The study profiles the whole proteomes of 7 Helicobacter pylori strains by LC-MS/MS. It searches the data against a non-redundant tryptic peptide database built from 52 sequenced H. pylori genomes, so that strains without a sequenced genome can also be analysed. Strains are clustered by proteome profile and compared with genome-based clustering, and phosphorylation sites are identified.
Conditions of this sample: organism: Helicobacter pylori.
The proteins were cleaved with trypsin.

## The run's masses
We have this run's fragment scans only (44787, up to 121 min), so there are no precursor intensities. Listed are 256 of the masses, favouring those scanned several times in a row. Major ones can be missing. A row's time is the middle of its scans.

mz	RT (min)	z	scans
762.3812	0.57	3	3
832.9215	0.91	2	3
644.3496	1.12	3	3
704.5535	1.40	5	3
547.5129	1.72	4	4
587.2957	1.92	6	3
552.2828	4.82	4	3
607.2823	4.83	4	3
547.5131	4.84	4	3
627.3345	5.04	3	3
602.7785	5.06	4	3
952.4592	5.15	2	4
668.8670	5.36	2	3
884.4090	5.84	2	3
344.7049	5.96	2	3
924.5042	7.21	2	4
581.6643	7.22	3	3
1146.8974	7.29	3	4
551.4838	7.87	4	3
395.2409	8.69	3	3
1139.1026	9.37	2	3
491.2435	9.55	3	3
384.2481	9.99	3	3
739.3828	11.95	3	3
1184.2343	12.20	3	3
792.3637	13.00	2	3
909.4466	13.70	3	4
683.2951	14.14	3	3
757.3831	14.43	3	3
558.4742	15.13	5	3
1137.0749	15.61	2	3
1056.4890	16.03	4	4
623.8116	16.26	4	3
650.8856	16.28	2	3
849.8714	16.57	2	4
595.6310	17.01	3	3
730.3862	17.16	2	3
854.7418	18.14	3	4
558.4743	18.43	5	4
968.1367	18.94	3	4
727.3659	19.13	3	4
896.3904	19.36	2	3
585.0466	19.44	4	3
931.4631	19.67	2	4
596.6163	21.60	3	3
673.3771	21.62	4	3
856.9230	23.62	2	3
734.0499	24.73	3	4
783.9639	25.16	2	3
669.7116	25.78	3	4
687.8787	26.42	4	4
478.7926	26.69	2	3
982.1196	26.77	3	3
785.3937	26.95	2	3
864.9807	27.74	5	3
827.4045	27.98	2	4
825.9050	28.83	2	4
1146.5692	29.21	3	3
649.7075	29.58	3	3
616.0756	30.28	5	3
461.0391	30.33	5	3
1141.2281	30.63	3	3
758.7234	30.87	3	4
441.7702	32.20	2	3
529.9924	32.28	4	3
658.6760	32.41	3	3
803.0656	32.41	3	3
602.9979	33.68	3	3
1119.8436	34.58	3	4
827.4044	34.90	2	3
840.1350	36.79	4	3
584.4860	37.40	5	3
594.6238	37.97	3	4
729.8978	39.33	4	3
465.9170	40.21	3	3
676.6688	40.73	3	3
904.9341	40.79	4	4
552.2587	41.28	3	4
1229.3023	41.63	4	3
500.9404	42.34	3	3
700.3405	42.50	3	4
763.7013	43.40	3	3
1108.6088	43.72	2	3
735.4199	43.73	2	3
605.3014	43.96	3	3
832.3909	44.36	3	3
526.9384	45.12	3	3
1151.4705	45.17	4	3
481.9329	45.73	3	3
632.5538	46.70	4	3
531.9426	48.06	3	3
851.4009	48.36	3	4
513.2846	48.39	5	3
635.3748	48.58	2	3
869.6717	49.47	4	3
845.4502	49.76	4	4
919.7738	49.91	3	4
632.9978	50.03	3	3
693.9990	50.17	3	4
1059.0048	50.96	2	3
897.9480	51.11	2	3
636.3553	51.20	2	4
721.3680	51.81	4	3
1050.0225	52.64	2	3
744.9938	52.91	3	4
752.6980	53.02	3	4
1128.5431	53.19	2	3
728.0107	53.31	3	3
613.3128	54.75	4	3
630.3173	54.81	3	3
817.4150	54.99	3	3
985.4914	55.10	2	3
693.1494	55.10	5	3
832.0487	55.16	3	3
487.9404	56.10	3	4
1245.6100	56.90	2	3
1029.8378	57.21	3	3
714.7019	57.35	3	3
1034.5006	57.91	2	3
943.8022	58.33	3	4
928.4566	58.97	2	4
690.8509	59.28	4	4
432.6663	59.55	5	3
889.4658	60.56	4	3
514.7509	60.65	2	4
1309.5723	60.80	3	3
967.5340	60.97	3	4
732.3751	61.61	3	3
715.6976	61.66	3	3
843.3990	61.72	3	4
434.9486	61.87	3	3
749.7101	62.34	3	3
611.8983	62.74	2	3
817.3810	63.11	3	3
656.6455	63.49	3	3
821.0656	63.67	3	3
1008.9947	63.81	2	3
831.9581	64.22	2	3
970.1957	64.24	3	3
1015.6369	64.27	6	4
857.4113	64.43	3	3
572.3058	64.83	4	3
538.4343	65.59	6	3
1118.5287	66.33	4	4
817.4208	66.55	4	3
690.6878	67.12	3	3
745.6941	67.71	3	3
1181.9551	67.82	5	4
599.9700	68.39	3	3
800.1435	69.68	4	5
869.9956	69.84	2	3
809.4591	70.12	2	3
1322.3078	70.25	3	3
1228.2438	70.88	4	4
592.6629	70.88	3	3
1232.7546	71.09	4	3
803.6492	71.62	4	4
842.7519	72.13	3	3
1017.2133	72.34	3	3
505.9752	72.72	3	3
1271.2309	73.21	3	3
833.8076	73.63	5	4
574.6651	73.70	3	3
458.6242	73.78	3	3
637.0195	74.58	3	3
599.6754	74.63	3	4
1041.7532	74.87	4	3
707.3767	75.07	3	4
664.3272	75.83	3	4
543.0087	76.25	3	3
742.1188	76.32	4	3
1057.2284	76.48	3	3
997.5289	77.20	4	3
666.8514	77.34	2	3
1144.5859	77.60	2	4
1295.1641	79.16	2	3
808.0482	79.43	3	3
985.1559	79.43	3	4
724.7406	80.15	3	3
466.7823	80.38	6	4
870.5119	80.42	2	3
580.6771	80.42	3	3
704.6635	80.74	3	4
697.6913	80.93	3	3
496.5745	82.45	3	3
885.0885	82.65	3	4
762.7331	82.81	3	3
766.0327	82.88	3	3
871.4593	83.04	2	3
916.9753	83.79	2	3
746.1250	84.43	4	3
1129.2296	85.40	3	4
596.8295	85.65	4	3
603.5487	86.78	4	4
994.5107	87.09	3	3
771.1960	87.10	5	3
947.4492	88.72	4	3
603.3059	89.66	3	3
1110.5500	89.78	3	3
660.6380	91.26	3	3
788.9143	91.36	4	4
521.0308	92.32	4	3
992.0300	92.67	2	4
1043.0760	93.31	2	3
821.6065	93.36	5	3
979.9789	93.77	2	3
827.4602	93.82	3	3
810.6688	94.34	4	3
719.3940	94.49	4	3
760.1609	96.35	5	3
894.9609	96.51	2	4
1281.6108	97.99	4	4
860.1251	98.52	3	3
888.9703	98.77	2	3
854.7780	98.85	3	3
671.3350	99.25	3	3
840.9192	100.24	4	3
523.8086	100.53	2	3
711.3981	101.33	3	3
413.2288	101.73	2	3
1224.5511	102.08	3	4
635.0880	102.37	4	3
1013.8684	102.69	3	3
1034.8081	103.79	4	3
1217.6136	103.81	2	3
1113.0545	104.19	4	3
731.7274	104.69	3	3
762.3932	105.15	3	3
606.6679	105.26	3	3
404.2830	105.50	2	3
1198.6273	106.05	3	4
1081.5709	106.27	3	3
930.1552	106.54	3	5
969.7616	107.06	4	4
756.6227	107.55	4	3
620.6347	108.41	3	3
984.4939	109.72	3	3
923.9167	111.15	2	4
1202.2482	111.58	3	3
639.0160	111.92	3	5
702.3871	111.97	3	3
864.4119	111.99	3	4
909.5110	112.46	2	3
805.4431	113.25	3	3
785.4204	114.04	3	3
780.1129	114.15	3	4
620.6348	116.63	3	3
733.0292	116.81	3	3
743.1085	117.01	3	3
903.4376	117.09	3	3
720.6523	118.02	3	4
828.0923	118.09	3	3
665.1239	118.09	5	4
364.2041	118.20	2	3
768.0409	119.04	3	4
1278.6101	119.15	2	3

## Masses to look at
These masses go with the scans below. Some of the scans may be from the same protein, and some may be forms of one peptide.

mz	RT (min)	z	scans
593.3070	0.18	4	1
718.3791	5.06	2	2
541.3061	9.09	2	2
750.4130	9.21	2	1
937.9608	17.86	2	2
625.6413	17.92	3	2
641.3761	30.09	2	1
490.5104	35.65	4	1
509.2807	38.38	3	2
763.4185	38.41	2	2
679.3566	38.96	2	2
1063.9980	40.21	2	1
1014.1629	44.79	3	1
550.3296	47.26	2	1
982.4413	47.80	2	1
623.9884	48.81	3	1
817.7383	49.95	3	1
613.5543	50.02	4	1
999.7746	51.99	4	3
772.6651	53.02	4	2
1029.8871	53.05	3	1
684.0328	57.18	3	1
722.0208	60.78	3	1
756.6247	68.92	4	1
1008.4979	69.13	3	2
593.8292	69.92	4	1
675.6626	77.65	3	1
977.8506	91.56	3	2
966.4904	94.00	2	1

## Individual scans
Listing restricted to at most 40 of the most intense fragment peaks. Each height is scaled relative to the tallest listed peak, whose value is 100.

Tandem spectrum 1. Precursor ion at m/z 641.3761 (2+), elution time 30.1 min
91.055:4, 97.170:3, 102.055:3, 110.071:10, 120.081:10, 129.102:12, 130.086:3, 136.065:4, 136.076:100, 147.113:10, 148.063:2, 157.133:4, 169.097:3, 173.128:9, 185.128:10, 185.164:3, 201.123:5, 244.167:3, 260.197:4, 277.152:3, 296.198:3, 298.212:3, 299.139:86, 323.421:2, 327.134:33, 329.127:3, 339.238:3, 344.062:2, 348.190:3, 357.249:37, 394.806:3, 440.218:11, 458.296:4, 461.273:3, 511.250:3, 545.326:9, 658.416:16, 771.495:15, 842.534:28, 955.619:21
Explained peaks:
| m/z | ion |
|---|---|
| 147.113 | y1 |
| 260.197 | y2 |
| 357.249 | y3 |
| 458.296 | y4 |
| 545.326 | y5 |
| 658.416 | y6 |
| 771.495 | y7 |
| 842.534 | y8 |
| 955.619 | y9 |
| 327.134 | b2 |
| 440.218 | b3 |
| 511.250 | b4 |
| 129.102 | y1-H2O |
| 130.086 | y1-NH3 |
| 339.238 | y3-H2O |
| 299.139 | a2 |
| 157.133 | internal-IA-CO |
| 173.128 | internal-LS-CO |
| 185.128 | internal-IA |
| 201.123 | internal-LS |
| 298.212 | internal-IAL |
| 348.190 | internal-YIA |
| 461.273 | internal-YIAL |
| 136.076 | immonium Y |
Peptide call: YYIALLSTPLK (secure, 99%)
Protein: Pseudouridine synthase (RGC53_02775, A0AAW8XF76) (or a close relative)

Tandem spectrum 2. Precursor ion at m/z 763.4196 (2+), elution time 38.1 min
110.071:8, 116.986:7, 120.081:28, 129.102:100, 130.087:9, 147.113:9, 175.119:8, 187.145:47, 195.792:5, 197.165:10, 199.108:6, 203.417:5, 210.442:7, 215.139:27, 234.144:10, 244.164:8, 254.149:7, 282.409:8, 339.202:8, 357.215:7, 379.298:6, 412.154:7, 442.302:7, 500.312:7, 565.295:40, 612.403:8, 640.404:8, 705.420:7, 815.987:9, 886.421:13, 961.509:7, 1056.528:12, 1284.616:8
Explained peaks:
| m/z | ion |
|---|---|
| 147.113 | y1 |
| 234.144 | y2 |
| 565.295 | y5 |
| 886.421 | y8 |
| 1056.528 | y10 |
| 357.215 | b3 |
| 640.404 | b6 |
| 129.102 | y1-H2O |
| 130.087 | y1-NH3 |
| 339.202 | b3-H2O |
| 612.403 | a6 |
| 120.081 | immonium F |
Peptide call: KLDLGIFSSPFSSK (probable, 90%)
Protein: Pseudaminic acid synthase (BB413_02140, A0A2A6XFA1)

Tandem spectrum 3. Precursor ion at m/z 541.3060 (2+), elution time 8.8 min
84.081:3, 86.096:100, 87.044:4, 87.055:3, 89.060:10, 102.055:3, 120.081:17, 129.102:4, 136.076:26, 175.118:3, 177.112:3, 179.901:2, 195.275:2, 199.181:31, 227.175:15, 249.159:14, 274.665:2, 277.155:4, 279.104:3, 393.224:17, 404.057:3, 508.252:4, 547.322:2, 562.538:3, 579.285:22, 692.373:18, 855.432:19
Explained peaks:
| m/z | ion |
|---|---|
| 175.118 | y1 |
| 393.224 | y3 |
| 508.252 | y4 |
| 579.285 | y5 |
| 692.373 | y6 |
| 855.432 | y7 |
| 227.175 | b2 |
| 199.181 | a2 |
| 249.159 | internal-LY-CO |
| 277.155 | internal-LY |
| 86.096 | immonium L/I |
| 120.081 | immonium F |
| 136.076 | immonium Y |
Peptide call: LLYIADAFR (secure, 99%)
Protein: Carbamoyl phosphate synthase large chain (carB, O25577)

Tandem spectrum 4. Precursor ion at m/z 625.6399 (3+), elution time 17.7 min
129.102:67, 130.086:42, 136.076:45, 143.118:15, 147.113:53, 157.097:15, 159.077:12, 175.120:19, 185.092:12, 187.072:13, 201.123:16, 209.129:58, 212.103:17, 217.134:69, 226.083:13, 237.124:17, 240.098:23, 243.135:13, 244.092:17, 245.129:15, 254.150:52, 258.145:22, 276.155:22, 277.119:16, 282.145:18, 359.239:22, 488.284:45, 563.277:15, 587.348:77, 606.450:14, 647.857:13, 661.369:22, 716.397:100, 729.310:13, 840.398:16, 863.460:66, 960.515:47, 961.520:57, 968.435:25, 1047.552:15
Explained peaks:
| m/z | ion |
|---|---|
| 175.120 | y1 |
| 359.239 | y3 |
| 488.284 | y4 |
| 587.348 | y5 |
| 716.397 | y6 |
| 863.460 | y7 |
| 960.515 | y8 |
| 1047.552 | y9 |
| 244.092 | b2 |
| 729.310 | b6 |
| 226.083 | b2-H2O |
Peptide call: ENENLEVSPFEVELAR (secure, 99%)
Protein: Carbamoyl phosphate synthase large chain (carB, O25577)

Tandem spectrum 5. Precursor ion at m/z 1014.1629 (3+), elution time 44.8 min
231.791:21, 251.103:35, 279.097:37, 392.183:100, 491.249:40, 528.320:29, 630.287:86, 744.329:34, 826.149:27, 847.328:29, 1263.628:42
Explained peaks:
| m/z | ion |
|---|---|
| 630.287 | y5 |
| 744.329 | y6 |
| 279.097 | b2 |
| 392.183 | b3 |
| 491.249 | b4 |
| 251.103 | a2 |
Peptide call: DYLVVATTRPETLFGDSALM[Oxidation]VNPNDER selected as M+1 (outside chance, 30%); DYLVVATTRPETLFGDSAIM[Oxidation]VNPNDER selected as M+1 (outside chance, 30%)
Protein: Valine--tRNA ligase (valS, P56000), if the peptide is right

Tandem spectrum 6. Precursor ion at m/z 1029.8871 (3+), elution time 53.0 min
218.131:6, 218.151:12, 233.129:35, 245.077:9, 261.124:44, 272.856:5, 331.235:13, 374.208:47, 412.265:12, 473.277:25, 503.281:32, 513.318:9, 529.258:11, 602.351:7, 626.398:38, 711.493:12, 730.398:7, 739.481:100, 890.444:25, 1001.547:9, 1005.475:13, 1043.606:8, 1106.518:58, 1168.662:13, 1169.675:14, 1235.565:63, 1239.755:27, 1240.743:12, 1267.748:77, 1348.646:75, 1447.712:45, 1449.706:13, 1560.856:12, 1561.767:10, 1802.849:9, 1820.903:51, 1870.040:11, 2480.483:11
Explained peaks:
| m/z | ion |
|---|---|
| 218.151 | y2 |
| 331.235 | y3 |
| 503.281 | y5 |
| 602.351 | y6 |
| 730.398 | y7 |
| 890.444 | y8 |
| 1005.475 | y9 |
| 1106.518 | y10 |
| 1235.565 | y11 |
| 1348.646 | y12 |
| 374.208 | internal-PYL |
| 473.277 | internal-VPYL |
Peptide call: GQVITLIGKDEVPYLILETDC[Carbamidomethyl]QVGDIAK (probable, 90%)
Protein: a variant or close relative of Uncharacterized protein (HK440_06495, A0AAE7DVU3)

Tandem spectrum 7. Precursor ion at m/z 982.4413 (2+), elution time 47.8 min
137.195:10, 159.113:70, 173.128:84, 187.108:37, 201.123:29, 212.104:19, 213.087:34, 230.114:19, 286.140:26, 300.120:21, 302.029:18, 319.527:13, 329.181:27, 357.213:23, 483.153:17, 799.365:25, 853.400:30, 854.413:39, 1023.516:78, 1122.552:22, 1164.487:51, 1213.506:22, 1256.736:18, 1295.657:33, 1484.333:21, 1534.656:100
Explained peaks:
| m/z | ion |
|---|---|
| 799.365 | y6 |
| 1164.487 | y9 |
| 1534.656 | y13 |
| 201.123 | b2 |
| 329.181 | b3 |
| 173.128 | a2 |
| 300.120 | internal-PDS |
Peptide call: SLQTPDSAFSMDFNEFK (probable, 90%)
Protein: Pseudaminic acid synthase (BB413_02140, A0A2A6XFA1)

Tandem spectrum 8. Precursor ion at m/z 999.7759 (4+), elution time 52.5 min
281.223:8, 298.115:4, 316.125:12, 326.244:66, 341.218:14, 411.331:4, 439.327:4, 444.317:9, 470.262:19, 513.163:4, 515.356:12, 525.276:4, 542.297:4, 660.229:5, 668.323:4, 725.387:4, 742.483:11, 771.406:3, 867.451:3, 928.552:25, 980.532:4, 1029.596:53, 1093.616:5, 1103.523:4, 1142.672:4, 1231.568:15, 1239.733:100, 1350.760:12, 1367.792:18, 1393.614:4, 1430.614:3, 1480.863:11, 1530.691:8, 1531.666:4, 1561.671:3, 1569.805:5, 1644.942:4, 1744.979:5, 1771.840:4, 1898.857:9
Explained peaks:
| m/z | ion |
|---|---|
| 444.317 | y4 |
| 515.356 | y5 |
| 742.483 | y7 |
| 326.244 | b3 |
| 439.327 | b4 |
| 411.331 | a4 |
| 298.115 | internal-NSN-H2O |
| 316.125 | internal-NSN |
| 341.218 | internal-LIN |
Peptide call: VILINSNPATVM[Oxidation]TDPEFSHQTYIQPITPENIAAIIK selected as M+1 (uncertain, 45%); VILIN[Deamidated]SNPATVM[Oxidation]TDPEFSHQTYIQPITPENIAAIIK (outside chance, 5%); VILINSN[Deamidated]PATVM[Oxidation]TDPEFSHQTYIQPITPENIAAIIK (outside chance, 5%)
Protein: a variant or close relative of Carbamoyl phosphate synthase large chain (carB, O25577), if the peptide is right

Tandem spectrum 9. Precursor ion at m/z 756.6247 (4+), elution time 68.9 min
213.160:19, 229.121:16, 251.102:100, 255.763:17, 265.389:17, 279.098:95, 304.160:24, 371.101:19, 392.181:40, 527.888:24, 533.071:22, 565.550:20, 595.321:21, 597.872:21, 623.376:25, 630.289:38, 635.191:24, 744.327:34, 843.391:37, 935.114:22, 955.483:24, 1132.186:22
Explained peaks:
| m/z | ion |
|---|---|
| 304.160 | y2 |
| 630.289 | y5 |
| 744.327 | y6 |
| 843.391 | y7 |
| 279.098 | b2 |
| 392.181 | b3 |
| 251.102 | a2 |
| 213.160 | internal-LV |
Peptide call: DYLVVATTRPETLFGDSALMVNPNDER (outside chance, 30%); DYLVVATTRPETLFGDSAIMVNPNDER (outside chance, 30%)
Protein: Valine--tRNA ligase (valS, P56000), if the peptide is right

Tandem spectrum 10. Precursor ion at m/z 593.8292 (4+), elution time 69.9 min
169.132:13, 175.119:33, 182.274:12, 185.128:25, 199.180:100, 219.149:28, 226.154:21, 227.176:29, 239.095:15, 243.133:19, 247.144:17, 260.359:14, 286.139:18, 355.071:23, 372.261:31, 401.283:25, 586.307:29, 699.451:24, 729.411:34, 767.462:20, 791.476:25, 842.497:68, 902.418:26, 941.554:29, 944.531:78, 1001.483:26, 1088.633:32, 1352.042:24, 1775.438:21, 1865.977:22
Explained peaks:
| m/z | ion |
|---|---|
| 372.261 | y3 |
| 729.411 | y6 |
| 842.497 | y7 |
| 941.554 | y8 |
| 1088.633 | y9 |
| 185.128 | b2 |
| 902.418 | b8 |
| 791.476 | y14-H2O++ |
Peptide call: AISEKEDELLGVFVLEDLPKK (probable, 90%)
Protein: Copper-transporting ATPase (copA, A0AAE7TS89)

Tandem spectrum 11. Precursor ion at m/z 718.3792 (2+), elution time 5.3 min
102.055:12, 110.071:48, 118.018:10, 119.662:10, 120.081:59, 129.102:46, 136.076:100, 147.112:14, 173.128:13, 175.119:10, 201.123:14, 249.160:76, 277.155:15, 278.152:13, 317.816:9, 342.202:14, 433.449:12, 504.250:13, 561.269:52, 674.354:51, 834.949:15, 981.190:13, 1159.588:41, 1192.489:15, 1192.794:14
Explained peaks:
| m/z | ion |
|---|---|
| 147.112 | y1 |
| 278.152 | y2 |
| 504.250 | y4 |
| 561.269 | y5 |
| 674.354 | y6 |
| 1159.588 | y11 |
| 277.155 | b2 |
| 129.102 | y1-H2O |
| 249.160 | a2 |
| 342.202 | internal-DLI |
| 102.055 | immonium E |
| 136.076 | immonium Y |
Peptide call: LYGSDLILGPEMK (secure, 99%)
Protein: Carbamoyl phosphate synthase large chain (carB, O25577)

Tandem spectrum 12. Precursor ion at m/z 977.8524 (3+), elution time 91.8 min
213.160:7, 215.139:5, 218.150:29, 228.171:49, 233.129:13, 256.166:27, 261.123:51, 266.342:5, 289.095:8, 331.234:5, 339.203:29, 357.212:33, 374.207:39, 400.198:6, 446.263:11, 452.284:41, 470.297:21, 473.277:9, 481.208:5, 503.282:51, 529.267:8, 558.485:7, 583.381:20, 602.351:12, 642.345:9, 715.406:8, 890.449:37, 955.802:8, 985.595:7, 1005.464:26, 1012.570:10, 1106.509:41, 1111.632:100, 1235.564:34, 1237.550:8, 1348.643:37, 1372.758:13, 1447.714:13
Explained peaks:
| m/z | ion |
|---|---|
| 218.150 | y2 |
| 331.234 | y3 |
| 446.263 | y4 |
| 503.282 | y5 |
| 602.351 | y6 |
| 890.449 | y8 |
| 1005.464 | y9 |
| 1106.509 | y10 |
| 1235.564 | y11 |
| 1348.643 | y12 |
| 1447.714 | y13 |
| 256.166 | b2 |
| 357.212 | b3 |
| 470.297 | b4 |
| 583.381 | b5 |
| 1012.570 | b9 |
| 1111.632 | b10 |
| 339.203 | b3-H2O |
| 452.284 | b4-H2O |
| 228.171 | a2 |
| 213.160 | internal-LV |
| 215.139 | internal-IT |
| 233.129 | internal-PY-CO |
| 261.123 | internal-PY |
| 289.095 | internal-C[Carbamidomethyl]Q |
| 374.207 | internal-PYL |
| 473.277 | internal-VPYL |
| 715.406 | internal-PYLVLE |
Peptide call: [Carbamyl]-VITLIGKDEVPYLVLETDC[Carbamidomethyl]QVGDIAK (probable, 90%)
Protein: Uncharacterized protein (HK440_06495, A0AAE7DVU3)

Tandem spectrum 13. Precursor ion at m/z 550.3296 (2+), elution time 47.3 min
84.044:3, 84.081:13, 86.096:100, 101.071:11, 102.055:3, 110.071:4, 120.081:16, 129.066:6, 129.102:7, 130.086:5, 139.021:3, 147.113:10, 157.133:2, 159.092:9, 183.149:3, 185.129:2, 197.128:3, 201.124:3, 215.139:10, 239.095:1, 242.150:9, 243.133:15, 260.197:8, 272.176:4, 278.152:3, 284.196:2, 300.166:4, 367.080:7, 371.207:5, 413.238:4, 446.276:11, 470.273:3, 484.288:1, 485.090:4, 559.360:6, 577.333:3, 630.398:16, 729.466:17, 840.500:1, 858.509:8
Explained peaks:
| m/z | ion |
|---|---|
| 147.113 | y1 |
| 260.197 | y2 |
| 446.276 | y3 |
| 559.360 | y4 |
| 630.398 | y5 |
| 729.466 | y6 |
| 858.509 | y7 |
| 129.066 | b2 |
| 242.150 | b3 |
| 129.102 | y1-H2O |
| 130.086 | y1-NH3 |
| 840.500 | y7-H2O |
| 101.071 | a2 |
| 157.133 | internal-AL-CO |
| 185.129 | internal-AL |
| 215.139 | internal-LE-CO |
| 243.133 | internal-LE |
| 284.196 | internal-VAL |
| 371.207 | internal-ALW |
| 413.238 | internal-ALEV |
| 470.273 | internal-VALW |
| 484.288 | internal-ALWL |
| 84.044 | immonium E-H2O |
| 84.081 | immonium K-NH3 |
| 86.096 | immonium L/I |
| 102.055 | immonium E |
| 159.092 | immonium W |
Peptide call: GALEVALWLK (secure, 99%)
Protein: 4-hydroxy-tetrahydrodipicolinate reductase (dapB, A0ABD7CC77)

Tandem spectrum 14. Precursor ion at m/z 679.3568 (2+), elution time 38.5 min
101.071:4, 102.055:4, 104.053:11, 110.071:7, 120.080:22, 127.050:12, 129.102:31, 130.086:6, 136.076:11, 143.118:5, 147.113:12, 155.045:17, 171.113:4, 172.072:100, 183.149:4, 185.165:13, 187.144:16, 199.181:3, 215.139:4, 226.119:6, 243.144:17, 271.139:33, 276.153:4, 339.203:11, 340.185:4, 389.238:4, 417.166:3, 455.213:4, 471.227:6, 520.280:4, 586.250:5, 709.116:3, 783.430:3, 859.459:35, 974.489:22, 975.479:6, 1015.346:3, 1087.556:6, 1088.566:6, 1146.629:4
Explained peaks:
| m/z | ion |
|---|---|
| 147.113 | y1 |
| 276.153 | y2 |
| 389.238 | y3 |
| 520.280 | y4 |
| 859.459 | y7 |
| 974.489 | y8 |
| 1087.556 | y9 |
| 172.072 | b2 |
| 271.139 | b3 |
| 129.102 | y1-H2O |
| 130.086 | y1-NH3 |
| 155.045 | b2-NH3 |
| 243.144 | a3 |
| 340.185 | internal-PLE |
| 455.213 | internal-DPLE |
| 471.227 | internal-PLEM |
| 102.055 | immonium E |
| 104.053 | immonium M |
| 1088.566 | y9 13C |
Peptide call: GNVIDPLEMIEK (secure, 99%)
Protein: Valine--tRNA ligase (valS, P56000)

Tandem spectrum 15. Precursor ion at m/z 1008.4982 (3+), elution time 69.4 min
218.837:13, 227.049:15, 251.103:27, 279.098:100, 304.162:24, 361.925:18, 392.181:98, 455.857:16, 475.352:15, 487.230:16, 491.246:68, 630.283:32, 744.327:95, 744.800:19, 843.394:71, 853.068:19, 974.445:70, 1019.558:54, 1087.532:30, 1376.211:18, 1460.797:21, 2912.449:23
Explained peaks:
| m/z | ion |
|---|---|
| 304.162 | y2 |
| 630.283 | y5 |
| 744.327 | y6 |
| 843.394 | y7 |
| 974.445 | y8 |
| 1087.532 | y9 |
| 279.098 | b2 |
| 392.181 | b3 |
| 491.246 | b4 |
| 1019.558 | b9 |
| 251.103 | a2 |
Peptide call: DYLVVATTRPETLFGDSALMVNPNDER (uncertain, 45%); DYLVVATTRPETLFGDSAIMVNPNDER (uncertain, 45%)
Protein: Valine--tRNA ligase (valS, P56000)

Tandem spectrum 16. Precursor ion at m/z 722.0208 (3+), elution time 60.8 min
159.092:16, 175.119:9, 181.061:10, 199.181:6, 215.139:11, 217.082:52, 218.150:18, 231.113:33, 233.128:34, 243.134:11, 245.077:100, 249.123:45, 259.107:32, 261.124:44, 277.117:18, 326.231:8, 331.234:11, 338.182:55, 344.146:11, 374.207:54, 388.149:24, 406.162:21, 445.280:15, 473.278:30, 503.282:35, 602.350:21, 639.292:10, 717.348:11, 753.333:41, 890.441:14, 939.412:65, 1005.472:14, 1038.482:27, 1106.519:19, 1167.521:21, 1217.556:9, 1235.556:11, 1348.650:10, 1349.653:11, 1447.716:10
Relative to scan 12, this peptide measures about 767.49 Da lighter. Recurring here: that scan's y5, y6, y8, y9, y10, y11, y12 and y13. Shifted by that mass: scan 12's b9 to 245.077 (b2 here), b10 to 344.146 (b3 here).
Explained peaks:
| m/z | ion |
|---|---|
| 218.150 | y2 |
| 331.234 | y3 |
| 503.282 | y5 |
| 602.350 | y6 |
| 890.441 | y8 |
| 1005.472 | y9 |
| 1106.519 | y10 |
| 1235.556 | y11 |
| 1348.650 | y12 |
| 1447.716 | y13 |
| 245.077 | b2 |
| 344.146 | b3 |
| 717.348 | b6 |
| 1217.556 | y11-H2O |
| 217.082 | a2 |
| 374.207 | internal-PYL |
| 473.278 | internal-VPYL |
| 1349.653 | y12 13C |
Peptide call: DEVPYLVLETDC[Carbamidomethyl]QVGDIAK (secure, 99%)
Protein: Uncharacterized protein (HK440_06495, A0AAE7DVU3)

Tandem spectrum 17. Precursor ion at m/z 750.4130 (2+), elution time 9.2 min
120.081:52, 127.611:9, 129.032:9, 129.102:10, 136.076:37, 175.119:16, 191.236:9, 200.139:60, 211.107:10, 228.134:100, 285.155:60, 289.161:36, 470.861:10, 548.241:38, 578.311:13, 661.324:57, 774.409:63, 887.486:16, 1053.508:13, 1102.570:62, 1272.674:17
Explained peaks:
| m/z | ion |
|---|---|
| 175.119 | y1 |
| 289.161 | y2 |
| 548.241 | y5 |
| 661.324 | y6 |
| 774.409 | y7 |
| 887.486 | y8 |
| 228.134 | b2 |
| 285.155 | b3 |
| 211.107 | b2-NH3 |
| 200.139 | a2 |
Peptide call: NLGINTLLLSGDNR (secure, 99%)
Protein: Copper-transporting ATPase (copA, A0AAE7TS89)

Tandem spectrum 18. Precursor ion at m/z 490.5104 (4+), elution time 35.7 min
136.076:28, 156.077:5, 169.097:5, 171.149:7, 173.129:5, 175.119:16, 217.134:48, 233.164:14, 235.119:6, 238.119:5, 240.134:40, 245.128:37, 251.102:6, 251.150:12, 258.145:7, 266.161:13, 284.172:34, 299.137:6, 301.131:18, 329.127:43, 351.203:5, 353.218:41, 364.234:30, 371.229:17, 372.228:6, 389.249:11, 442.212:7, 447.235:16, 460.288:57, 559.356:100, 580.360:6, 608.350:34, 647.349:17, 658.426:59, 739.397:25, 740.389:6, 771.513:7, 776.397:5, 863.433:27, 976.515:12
Explained peaks:
| m/z | ion |
|---|---|
| 284.172 | y2 |
| 447.235 | y3 |
| 647.349 | y5 |
| 776.397 | y6 |
| 863.433 | y7 |
| 976.515 | y8 |
| 364.234 | b3 |
| 608.350 | b5 |
| 739.397 | b6 |
| 266.161 | y2-H2O |
| 580.360 | a5 |
| 136.076 | immonium Y |
Peptide call: LLHPFMPFISESLYHK (secure, 99%)
Protein: Valine--tRNA ligase (valS, P56000)

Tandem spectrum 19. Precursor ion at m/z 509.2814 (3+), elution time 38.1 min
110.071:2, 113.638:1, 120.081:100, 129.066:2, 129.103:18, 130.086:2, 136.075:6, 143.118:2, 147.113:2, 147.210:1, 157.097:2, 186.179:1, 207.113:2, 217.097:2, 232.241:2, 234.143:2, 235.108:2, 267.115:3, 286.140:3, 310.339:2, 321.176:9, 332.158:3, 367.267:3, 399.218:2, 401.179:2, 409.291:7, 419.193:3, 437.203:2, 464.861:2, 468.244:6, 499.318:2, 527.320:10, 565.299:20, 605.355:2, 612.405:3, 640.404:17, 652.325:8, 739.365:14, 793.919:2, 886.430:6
Same neutral mass as scan 2, in a different charge state and at about the same time. The peaks in common include that scan's b6, y1, y2, y5 and y8.
Explained peaks:
| m/z | ion |
|---|---|
| 147.113 | y1 |
| 234.143 | y2 |
| 321.176 | y3 |
| 468.244 | y4 |
| 565.299 | y5 |
| 652.325 | y6 |
| 739.365 | y7 |
| 886.430 | y8 |
| 527.320 | b5 |
| 640.404 | b6 |
| 129.103 | y1-H2O |
| 130.086 | y1-NH3 |
| 612.405 | a6 |
| 207.113 | internal-FS-CO |
| 217.097 | internal-FS-H2O |
| 235.108 | internal-FS |
| 286.140 | internal-DLG |
| 332.158 | internal-SPF |
| 419.193 | internal-FSSP |
| 120.081 | immonium F |
Peptide call: KLDLGIFSSPFSSK (secure, 99%)
Protein: Pseudaminic acid synthase (BB413_02140, A0A2A6XFA1)

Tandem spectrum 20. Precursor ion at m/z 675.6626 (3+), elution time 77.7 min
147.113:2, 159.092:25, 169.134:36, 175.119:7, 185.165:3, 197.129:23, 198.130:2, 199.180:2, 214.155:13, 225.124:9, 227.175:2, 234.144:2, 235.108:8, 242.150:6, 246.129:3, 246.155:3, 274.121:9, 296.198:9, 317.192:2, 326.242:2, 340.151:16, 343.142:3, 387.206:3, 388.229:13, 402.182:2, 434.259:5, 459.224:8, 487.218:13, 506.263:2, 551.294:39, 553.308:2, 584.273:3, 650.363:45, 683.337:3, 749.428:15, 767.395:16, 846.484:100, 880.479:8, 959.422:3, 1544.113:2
Explained peaks:
| m/z | ion |
|---|---|
| 147.113 | y1 |
| 234.144 | y2 |
| 434.259 | y4 |
| 767.395 | y7 |
| 880.479 | y8 |
| 242.150 | b2 |
| 402.182 | b3 |
| 959.422 | b8 |
| 214.155 | a2 |
| 159.092 | immonium W |
Peptide call: [Carbamidomethyl]-ALC[Carbamidomethyl]SLENNWLGFESLSK (favoured, 70%)
Protein: Carbamoyl phosphate synthase large chain (carB, O25577), if the peptide is right

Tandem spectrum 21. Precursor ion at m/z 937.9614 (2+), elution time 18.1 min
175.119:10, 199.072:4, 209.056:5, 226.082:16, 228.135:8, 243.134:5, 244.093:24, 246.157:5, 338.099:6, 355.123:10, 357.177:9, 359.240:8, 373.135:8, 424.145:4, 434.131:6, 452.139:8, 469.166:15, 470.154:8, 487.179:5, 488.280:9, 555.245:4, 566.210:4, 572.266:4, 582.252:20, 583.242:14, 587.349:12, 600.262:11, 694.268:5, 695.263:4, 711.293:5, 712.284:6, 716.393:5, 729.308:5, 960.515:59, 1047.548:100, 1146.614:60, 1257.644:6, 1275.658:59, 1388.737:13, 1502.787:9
The same neutral mass as scan 4, in a different charge state and at about the same time. Shared peaks include scan 4's b6, y1, y3, y4, y5, y6, y8 and y9.
Explained peaks:
| m/z | ion |
|---|---|
| 175.119 | y1 |
| 246.157 | y2 |
| 359.240 | y3 |
| 488.280 | y4 |
| 587.349 | y5 |
| 716.393 | y6 |
| 960.515 | y8 |
| 1047.548 | y9 |
| 1146.614 | y10 |
| 1275.658 | y11 |
| 1388.737 | y12 |
| 1502.787 | y13 |
| 244.093 | b2 |
| 373.135 | b3 |
| 487.179 | b4 |
| 600.262 | b5 |
| 729.308 | b6 |
| 1257.644 | y11-H2O |
| 226.082 | b2-H2O |
| 355.123 | b3-H2O |
| 469.166 | b4-H2O |
| 470.154 | b4-NH3 |
| 582.252 | b5-H2O |
| 711.293 | b6-H2O |
| 712.284 | b6-NH3 |
| 572.266 | a5 |
| 228.135 | internal-NL |
| 243.134 | internal-LE |
| 357.177 | internal-ENL |
Peptide call: ENENLEVSPFEVELAR (secure, 99%)
Protein: Carbamoyl phosphate synthase large chain (carB, O25577)

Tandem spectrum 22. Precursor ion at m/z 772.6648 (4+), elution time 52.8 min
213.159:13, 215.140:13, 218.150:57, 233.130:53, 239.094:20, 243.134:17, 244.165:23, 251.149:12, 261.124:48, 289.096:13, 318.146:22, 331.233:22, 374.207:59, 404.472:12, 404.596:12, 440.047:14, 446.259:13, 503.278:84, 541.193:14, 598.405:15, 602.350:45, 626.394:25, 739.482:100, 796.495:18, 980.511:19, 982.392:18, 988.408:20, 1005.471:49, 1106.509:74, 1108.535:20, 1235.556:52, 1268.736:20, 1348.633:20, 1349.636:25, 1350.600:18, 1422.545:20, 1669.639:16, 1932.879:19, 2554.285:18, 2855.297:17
Same neutral mass as scan 6, in a different charge state and at about the same time. The peaks in common include scan 6's y2, y3, y5, y6, y9, y10, y11 and y12.
Explained peaks:
| m/z | ion |
|---|---|
| 218.150 | y2 |
| 331.233 | y3 |
| 446.259 | y4 |
| 503.278 | y5 |
| 602.350 | y6 |
| 1005.471 | y9 |
| 1106.509 | y10 |
| 1235.556 | y11 |
| 1348.633 | y12 |
| 374.207 | internal-PYL |
| 1349.636 | y12 13C |
Peptide call: GQVITLIGKDEVPYLILETDC[Carbamidomethyl]QVGDIAK (probable, 90%)
Protein: a variant or close relative of Uncharacterized protein (HK440_06495, A0AAE7DVU3)

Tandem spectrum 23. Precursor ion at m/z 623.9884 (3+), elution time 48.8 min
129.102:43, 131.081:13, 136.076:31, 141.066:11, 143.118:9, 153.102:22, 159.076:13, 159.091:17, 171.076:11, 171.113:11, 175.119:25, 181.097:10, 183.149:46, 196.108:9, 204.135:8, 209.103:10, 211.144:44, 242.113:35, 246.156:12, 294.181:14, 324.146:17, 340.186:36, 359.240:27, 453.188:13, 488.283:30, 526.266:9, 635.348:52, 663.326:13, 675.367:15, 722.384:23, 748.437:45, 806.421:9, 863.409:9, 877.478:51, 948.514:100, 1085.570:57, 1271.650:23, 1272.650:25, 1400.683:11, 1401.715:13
Explained peaks:
| m/z | ion |
|---|---|
| 175.119 | y1 |
| 246.156 | y2 |
| 359.240 | y3 |
| 488.283 | y4 |
| 635.348 | y5 |
| 748.437 | y6 |
| 877.478 | y7 |
| 948.514 | y8 |
| 1085.570 | y9 |
| 1271.650 | y10 |
| 1400.683 | y11 |
| 159.076 | b2 |
| 141.066 | b2-H2O |
| 242.113 | b3-H2O |
| 131.081 | a2 |
| 183.149 | internal-PL-CO |
| 209.103 | internal-HA |
| 211.144 | internal-PL |
| 324.146 | internal-WH |
| 340.186 | internal-PLE |
| 453.188 | internal-EWH |
| 526.266 | internal-PLEW |
| 663.326 | internal-PLEWH |
| 159.091 | immonium W |
| 1272.650 | y10 13C |
Peptide call: ASTPLEWHAELFELAR (secure, 99%)
Protein: Pseudaminic acid synthase (BB413_02140, A0A2A6XFA1)

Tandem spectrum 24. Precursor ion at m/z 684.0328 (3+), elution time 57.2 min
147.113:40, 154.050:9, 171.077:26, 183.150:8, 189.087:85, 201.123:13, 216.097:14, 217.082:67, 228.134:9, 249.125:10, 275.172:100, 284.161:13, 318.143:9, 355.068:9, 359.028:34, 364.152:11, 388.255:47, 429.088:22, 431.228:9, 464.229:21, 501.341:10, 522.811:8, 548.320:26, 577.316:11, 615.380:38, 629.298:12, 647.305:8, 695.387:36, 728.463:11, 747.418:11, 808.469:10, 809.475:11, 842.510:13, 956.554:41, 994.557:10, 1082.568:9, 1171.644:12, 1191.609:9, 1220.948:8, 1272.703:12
Explained peaks:
| m/z | ion |
|---|---|
| 147.113 | y1 |
| 275.172 | y3 |
| 388.255 | y4 |
| 501.341 | y5 |
| 615.380 | y6 |
| 728.463 | y7 |
| 842.510 | y8 |
| 956.554 | y9 |
| 1171.644 | y11 |
| 1272.703 | y12 |
| 217.082 | b2 |
| 364.152 | b3 |
| 201.123 | y2-NH3 |
| 577.316 | y11-H2O++ |
| 647.305 | b6-H2O |
| 189.087 | a2 |
| 216.097 | internal-SQ |
| 228.134 | internal-NL |
| 249.125 | internal-FT |
Peptide call: SEFTSLLTSQNNLNLIGAK (secure, 99%)
Protein: Pseudouridine synthase (RGC53_02775, A0AAW8XF76)

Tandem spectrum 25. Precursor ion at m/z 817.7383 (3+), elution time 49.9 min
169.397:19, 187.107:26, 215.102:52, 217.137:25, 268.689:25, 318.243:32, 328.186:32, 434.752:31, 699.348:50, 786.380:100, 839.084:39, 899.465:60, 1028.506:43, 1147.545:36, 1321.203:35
Explained peaks:
| m/z | ion |
|---|---|
| 699.348 | y6 |
| 786.380 | y7 |
| 899.465 | y8 |
| 1028.506 | y9 |
| 1147.545 | b10 |
Peptide call: HTIGFYLEGEYIELSHTATNR (probable, 90%)
Protein: 4-hydroxy-tetrahydrodipicolinate reductase (dapB, A0ABD7CC77)

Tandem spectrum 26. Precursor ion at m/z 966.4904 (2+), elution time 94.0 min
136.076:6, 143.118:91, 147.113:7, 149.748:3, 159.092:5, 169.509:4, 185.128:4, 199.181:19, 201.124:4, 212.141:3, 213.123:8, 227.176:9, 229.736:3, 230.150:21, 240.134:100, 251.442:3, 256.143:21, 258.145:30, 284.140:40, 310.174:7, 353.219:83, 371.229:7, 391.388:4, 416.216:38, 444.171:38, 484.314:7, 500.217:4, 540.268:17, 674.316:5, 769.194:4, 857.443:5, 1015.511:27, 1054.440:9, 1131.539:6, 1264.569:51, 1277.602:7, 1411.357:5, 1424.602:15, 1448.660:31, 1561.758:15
Explained peaks:
| m/z | ion |
|---|---|
| 147.113 | y1 |
| 310.174 | y2 |
| 540.268 | y4 |
| 857.443 | y7 |
| 1015.511 | y9 |
| 1277.602 | y11 |
| 1448.660 | y13 |
| 1561.758 | y14 |
| 258.145 | b2 |
| 371.229 | b3 |
| 484.314 | b4 |
| 240.134 | b2-H2O |
| 353.219 | b3-H2O |
| 143.118 | a1 |
| 230.150 | a2 |
| 199.181 | internal-LI-CO |
| 201.124 | internal-SL |
| 227.176 | internal-LI |
| 136.076 | immonium Y |
Peptide call: [Carbamidomethyl]-ISLIGNFDGTGFLTEYK (favoured, 70%)
Protein: a variant or close relative of Uncharacterized protein (HK440_06495, A0AAE7DVU3), if the peptide is right

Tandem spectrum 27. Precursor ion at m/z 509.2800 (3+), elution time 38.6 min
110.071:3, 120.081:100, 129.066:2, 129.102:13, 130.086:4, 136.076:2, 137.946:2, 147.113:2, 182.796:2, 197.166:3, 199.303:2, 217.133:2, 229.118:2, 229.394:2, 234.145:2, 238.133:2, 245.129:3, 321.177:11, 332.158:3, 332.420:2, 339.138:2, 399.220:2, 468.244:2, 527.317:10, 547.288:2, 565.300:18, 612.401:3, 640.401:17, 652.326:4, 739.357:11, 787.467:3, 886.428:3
Same precursor as scan 19. The peaks in common include that scan's y1, y2, y3, y4, y5, y6, y7 and y8.
Explained peaks:
| m/z | ion |
|---|---|
| 147.113 | y1 |
| 234.145 | y2 |
| 321.177 | y3 |
| 468.244 | y4 |
| 565.300 | y5 |
| 652.326 | y6 |
| 739.357 | y7 |
| 886.428 | y8 |
| 527.317 | b5 |
| 640.401 | b6 |
| 787.467 | b7 |
| 129.102 | y1-H2O |
| 130.086 | y1-NH3 |
| 547.288 | y5-H2O |
| 217.133 | internal-PF-CO |
| 229.118 | internal-LD |
| 245.129 | internal-PF |
| 332.158 | internal-SPF |
| 399.220 | internal-LDLG |
| 120.081 | immonium F |
Peptide call: KLDLGIFSSPFSSK (secure, 99%)
Protein: Pseudaminic acid synthase (BB413_02140, A0A2A6XFA1)

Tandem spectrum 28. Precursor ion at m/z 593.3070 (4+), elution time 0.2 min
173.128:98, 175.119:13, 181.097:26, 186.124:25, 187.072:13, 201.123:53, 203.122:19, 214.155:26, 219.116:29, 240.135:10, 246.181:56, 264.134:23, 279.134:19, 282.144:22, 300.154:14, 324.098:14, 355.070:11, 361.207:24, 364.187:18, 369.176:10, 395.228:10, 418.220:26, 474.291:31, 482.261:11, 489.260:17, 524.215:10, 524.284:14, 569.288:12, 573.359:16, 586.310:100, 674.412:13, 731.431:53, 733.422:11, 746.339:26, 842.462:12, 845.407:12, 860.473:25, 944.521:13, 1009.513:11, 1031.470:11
Explained peaks: none
Peptide call: no peptide assigned

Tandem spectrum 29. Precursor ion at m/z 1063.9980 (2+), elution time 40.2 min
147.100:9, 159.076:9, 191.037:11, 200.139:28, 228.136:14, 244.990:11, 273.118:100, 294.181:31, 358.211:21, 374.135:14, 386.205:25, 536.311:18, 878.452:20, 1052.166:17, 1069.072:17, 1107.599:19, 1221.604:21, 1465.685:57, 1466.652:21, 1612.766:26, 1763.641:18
Explained peaks:
| m/z | ion |
|---|---|
| 294.181 | y2 |
| 536.311 | y4 |
| 878.452 | y7 |
| 1221.604 | y10 |
| 1465.685 | y12 |
| 1612.766 | y13 |
| 159.076 | b2 |
| 273.118 | b3 |
| 386.205 | b4 |
| 358.211 | a4 |
| 200.139 | internal-NI-CO |
| 228.136 | internal-NI |
Peptide call: SANIEFDENQTNLDEIFK (probable, 90%); SANIEFNENETNLDEIFK (outside chance, 5%)
Protein: Copper-transporting ATPase (copA, A0AAE7TS89)

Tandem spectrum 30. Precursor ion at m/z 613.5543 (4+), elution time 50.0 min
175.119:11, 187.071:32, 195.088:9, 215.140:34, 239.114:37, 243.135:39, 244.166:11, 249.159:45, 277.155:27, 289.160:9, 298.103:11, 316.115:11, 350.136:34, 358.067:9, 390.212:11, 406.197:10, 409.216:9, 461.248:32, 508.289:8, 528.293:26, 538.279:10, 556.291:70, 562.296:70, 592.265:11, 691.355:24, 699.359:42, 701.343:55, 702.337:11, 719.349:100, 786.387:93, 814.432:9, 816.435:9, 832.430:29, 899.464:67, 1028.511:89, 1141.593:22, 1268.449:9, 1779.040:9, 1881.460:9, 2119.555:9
Same neutral mass as scan 25, at another charge and at about the same time. The peaks in common include that scan's y6, y7, y8 and y9.
Explained peaks:
| m/z | ion |
|---|---|
| 175.119 | y1 |
| 289.160 | y2 |
| 390.212 | y3 |
| 461.248 | y4 |
| 562.296 | y5 |
| 699.359 | y6 |
| 786.387 | y7 |
| 899.464 | y8 |
| 1028.511 | y9 |
| 1141.593 | y10 |
| 239.114 | b2 |
| 409.216 | b4 |
| 556.291 | b5 |
| 719.349 | b6 |
| 832.430 | b7 |
| 538.279 | b5-H2O |
| 701.343 | b6-H2O |
| 814.432 | b7-H2O |
| 528.293 | a5 |
| 691.355 | a6 |
| 187.071 | internal-EG |
| 215.140 | internal-TI |
| 243.135 | internal-LE |
| 249.159 | internal-YL-CO |
| 277.155 | internal-YL |
| 298.103 | internal-EGE-H2O |
| 316.115 | internal-EGE |
| 350.136 | internal-GEY |
| 406.197 | internal-YLE |
Peptide call: HTIGFYLEGEYIELSHTATNR (secure, 99%)
Protein: 4-hydroxy-tetrahydrodipicolinate reductase (dapB, A0ABD7CC77)

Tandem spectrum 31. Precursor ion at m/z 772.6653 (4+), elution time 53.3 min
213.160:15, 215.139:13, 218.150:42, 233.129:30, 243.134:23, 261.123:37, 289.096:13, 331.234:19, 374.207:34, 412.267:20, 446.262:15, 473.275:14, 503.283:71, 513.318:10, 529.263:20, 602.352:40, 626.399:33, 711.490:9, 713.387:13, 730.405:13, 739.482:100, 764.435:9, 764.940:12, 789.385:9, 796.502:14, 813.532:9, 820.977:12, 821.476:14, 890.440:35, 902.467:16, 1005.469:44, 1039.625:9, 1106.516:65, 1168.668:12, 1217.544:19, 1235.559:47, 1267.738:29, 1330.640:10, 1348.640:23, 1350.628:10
The same precursor as scan 22. Recurring here: scan 22's y3, y4, y5, y6, y9, y10, y11 and y12.
Explained peaks:
| m/z | ion |
|---|---|
| 218.150 | y2 |
| 331.234 | y3 |
| 446.262 | y4 |
| 503.283 | y5 |
| 602.352 | y6 |
| 730.405 | y7 |
| 890.440 | y8 |
| 1005.469 | y9 |
| 1106.516 | y10 |
| 1235.559 | y11 |
| 1348.640 | y12 |
| 713.387 | y7-NH3 |
| 1217.544 | y11-H2O |
| 1330.640 | y12-H2O |
| 213.160 | internal-VI |
| 215.139 | internal-IT |
| 233.129 | internal-PY-CO |
| 243.134 | internal-LE |
| 261.123 | internal-PY |
| 289.096 | internal-C[Carbamidomethyl]Q |
| 374.207 | internal-PYL |
| 473.275 | internal-VPYL |
Peptide call: GQVITLIGKDEVPYLILETDC[Carbamidomethyl]QVGDIAK (probable, 90%)
Protein: a variant or close relative of Uncharacterized protein (HK440_06495, A0AAE7DVU3)

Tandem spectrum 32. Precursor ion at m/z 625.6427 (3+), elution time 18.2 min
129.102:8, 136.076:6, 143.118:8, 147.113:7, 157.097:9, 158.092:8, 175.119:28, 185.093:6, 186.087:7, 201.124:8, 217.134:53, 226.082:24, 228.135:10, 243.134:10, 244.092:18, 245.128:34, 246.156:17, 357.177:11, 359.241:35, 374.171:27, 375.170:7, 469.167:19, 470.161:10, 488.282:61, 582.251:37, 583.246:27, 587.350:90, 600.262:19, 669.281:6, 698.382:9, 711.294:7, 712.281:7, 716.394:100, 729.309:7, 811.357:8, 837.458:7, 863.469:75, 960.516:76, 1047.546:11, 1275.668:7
The same neutral mass as scan 21, in a different charge state and at about the same time. Recurring here: that scan's y2, y3, y4, y5, y6, y8, y9 and y11.
Explained peaks:
| m/z | ion |
|---|---|
| 175.119 | y1 |
| 246.156 | y2 |
| 359.241 | y3 |
| 488.282 | y4 |
| 587.350 | y5 |
| 716.394 | y6 |
| 863.469 | y7 |
| 960.516 | y8 |
| 1047.546 | y9 |
| 1275.668 | y11 |
| 244.092 | b2 |
| 600.262 | b5 |
| 729.309 | b6 |
| 158.092 | y1-NH3 |
| 698.382 | y6-H2O |
| 226.082 | b2-H2O |
| 469.167 | b4-H2O |
| 582.251 | b5-H2O |
| 711.294 | b6-H2O |
| 712.281 | b6-NH3 |
| 811.357 | b7-NH3 |
| 157.097 | internal-SP-CO |
| 185.093 | internal-SP |
| 217.134 | internal-PF-CO |
| 228.135 | internal-NL |
| 243.134 | internal-LE |
| 245.128 | internal-PF |
| 357.177 | internal-ENL |
| 374.171 | internal-PFE |
Peptide call: ENENLEVSPFEVELAR (secure, 99%)
Protein: Carbamoyl phosphate synthase large chain (carB, O25577)

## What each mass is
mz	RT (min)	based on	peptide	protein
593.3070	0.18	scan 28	unknown	-
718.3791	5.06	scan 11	LYGSDLILGPEMK	carB
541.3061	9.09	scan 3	LLYIADAFR	carB
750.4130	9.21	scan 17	NLGINTLLLSGDNR	copA
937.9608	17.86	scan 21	ENENLEVSPFEVELAR	carB
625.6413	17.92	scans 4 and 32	ENENLEVSPFEVELAR	carB
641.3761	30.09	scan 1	YYIALLSTPLK	Pseudouridine synthase (A0AAW8XF76) (or a close relative)
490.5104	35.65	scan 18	LLHPFMPFISESLYHK	valS
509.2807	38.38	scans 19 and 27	KLDLGIFSSPFSSK	Pseudaminic acid synthase (A0A2A6XFA1)
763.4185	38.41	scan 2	KLDLGIFSSPFSSK	Pseudaminic acid synthase (A0A2A6XFA1)
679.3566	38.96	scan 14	GNVIDPLEMIEK	valS
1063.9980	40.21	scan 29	SANIEFDENQTNLDEIFK	copA
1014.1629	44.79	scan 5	DYLVVATTRPETLFGDSALM[Oxidation]VNPNDER selected as M+1 (only a guess)	valS, if the peptide is right
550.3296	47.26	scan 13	GALEVALWLK	dapB
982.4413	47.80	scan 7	SLQTPDSAFSMDFNEFK	Pseudaminic acid synthase (A0A2A6XFA1)
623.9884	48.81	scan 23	ASTPLEWHAELFELAR	Pseudaminic acid synthase (A0A2A6XFA1)
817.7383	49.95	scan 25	HTIGFYLEGEYIELSHTATNR	dapB
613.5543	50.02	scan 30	HTIGFYLEGEYIELSHTATNR	dapB
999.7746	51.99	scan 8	VILINSNPATVM[Oxidation]TDPEFSHQTYIQPITPENIAAIIK selected as M+1 (only a guess)	a variant or close relative of carB, if the peptide is right
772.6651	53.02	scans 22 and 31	GQVITLIGKDEVPYLILETDC[Carbamidomethyl]QVGDIAK	a variant or close relative of Uncharacterized protein (A0AAE7DVU3)
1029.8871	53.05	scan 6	GQVITLIGKDEVPYLILETDC[Carbamidomethyl]QVGDIAK	a variant or close relative of Uncharacterized protein (A0AAE7DVU3)
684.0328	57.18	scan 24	SEFTSLLTSQNNLNLIGAK	Pseudouridine synthase (A0AAW8XF76)
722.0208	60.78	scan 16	DEVPYLVLETDC[Carbamidomethyl]QVGDIAK	Uncharacterized protein (A0AAE7DVU3)
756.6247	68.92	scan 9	DYLVVATTRPETLFGDSALMVNPNDER (only a guess)	valS, if the peptide is right
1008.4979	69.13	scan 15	DYLVVATTRPETLFGDSALMVNPNDER (I or L uncertain)	valS
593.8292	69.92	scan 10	AISEKEDELLGVFVLEDLPKK	copA
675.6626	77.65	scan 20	[Carbamidomethyl]-ALC[Carbamidomethyl]SLENNWLGFESLSK (uncertain)	carB, if the peptide is right
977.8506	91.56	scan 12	[Carbamyl]-VITLIGKDEVPYLVLETDC[Carbamidomethyl]QVGDIAK	Uncharacterized protein (A0AAE7DVU3)
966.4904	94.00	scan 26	[Carbamidomethyl]-ISLIGNFDGTGFLTEYK (uncertain)	a variant or close relative of Uncharacterized protein (A0AAE7DVU3), if the peptide is right

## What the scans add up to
- Scans 1 and 24: 2 peptides of Pseudouridine synthase (RGC53_02775, A0AAW8XF76). These scans cover residues 167-177 and 213-231 of its 327 residues. 1 of the peptides could also come from a close relative.
- Scans 2, 7, 19, 23 and 27: 3 peptides of Pseudaminic acid synthase (BB413_02140, A0A2A6XFA1). These scans cover residues 75-104 and 231-247 of its 340 residues.
- Scans 3, 4, 11, 21 and 32: 3 peptides of Carbamoyl phosphate synthase large chain (carB, O25577). These scans cover residues 427-435, 497-512 and 915-927 of its 1085 residues. Scans 8 and 20 may belong here too.
- Scans 6, 12, 16, 22 and 31: 3 peptides of Uncharacterized protein (HK440_06495, A0AAE7DVU3) or of its close relatives. Scan 26 may belong here too.
- Scans 10, 17 and 29: 3 peptides of Copper-transporting ATPase (copA, A0AAE7TS89). These scans cover residues 40-57, 540-560 and 571-584 of its 741 residues.
- Scans 13, 25 and 30: 2 peptides of 4-hydroxy-tetrahydrodipicolinate reductase (dapB, A0ABD7CC77). These scans cover residues 205-225 and 231-240 of its 254 residues.
- Scans 14, 15 and 18: 3 peptides of Valine--tRNA ligase (valS, P56000). These scans cover residues 216-242, 539-550 and 681-696 of its 874 residues. Scans 5 and 9 may belong here too.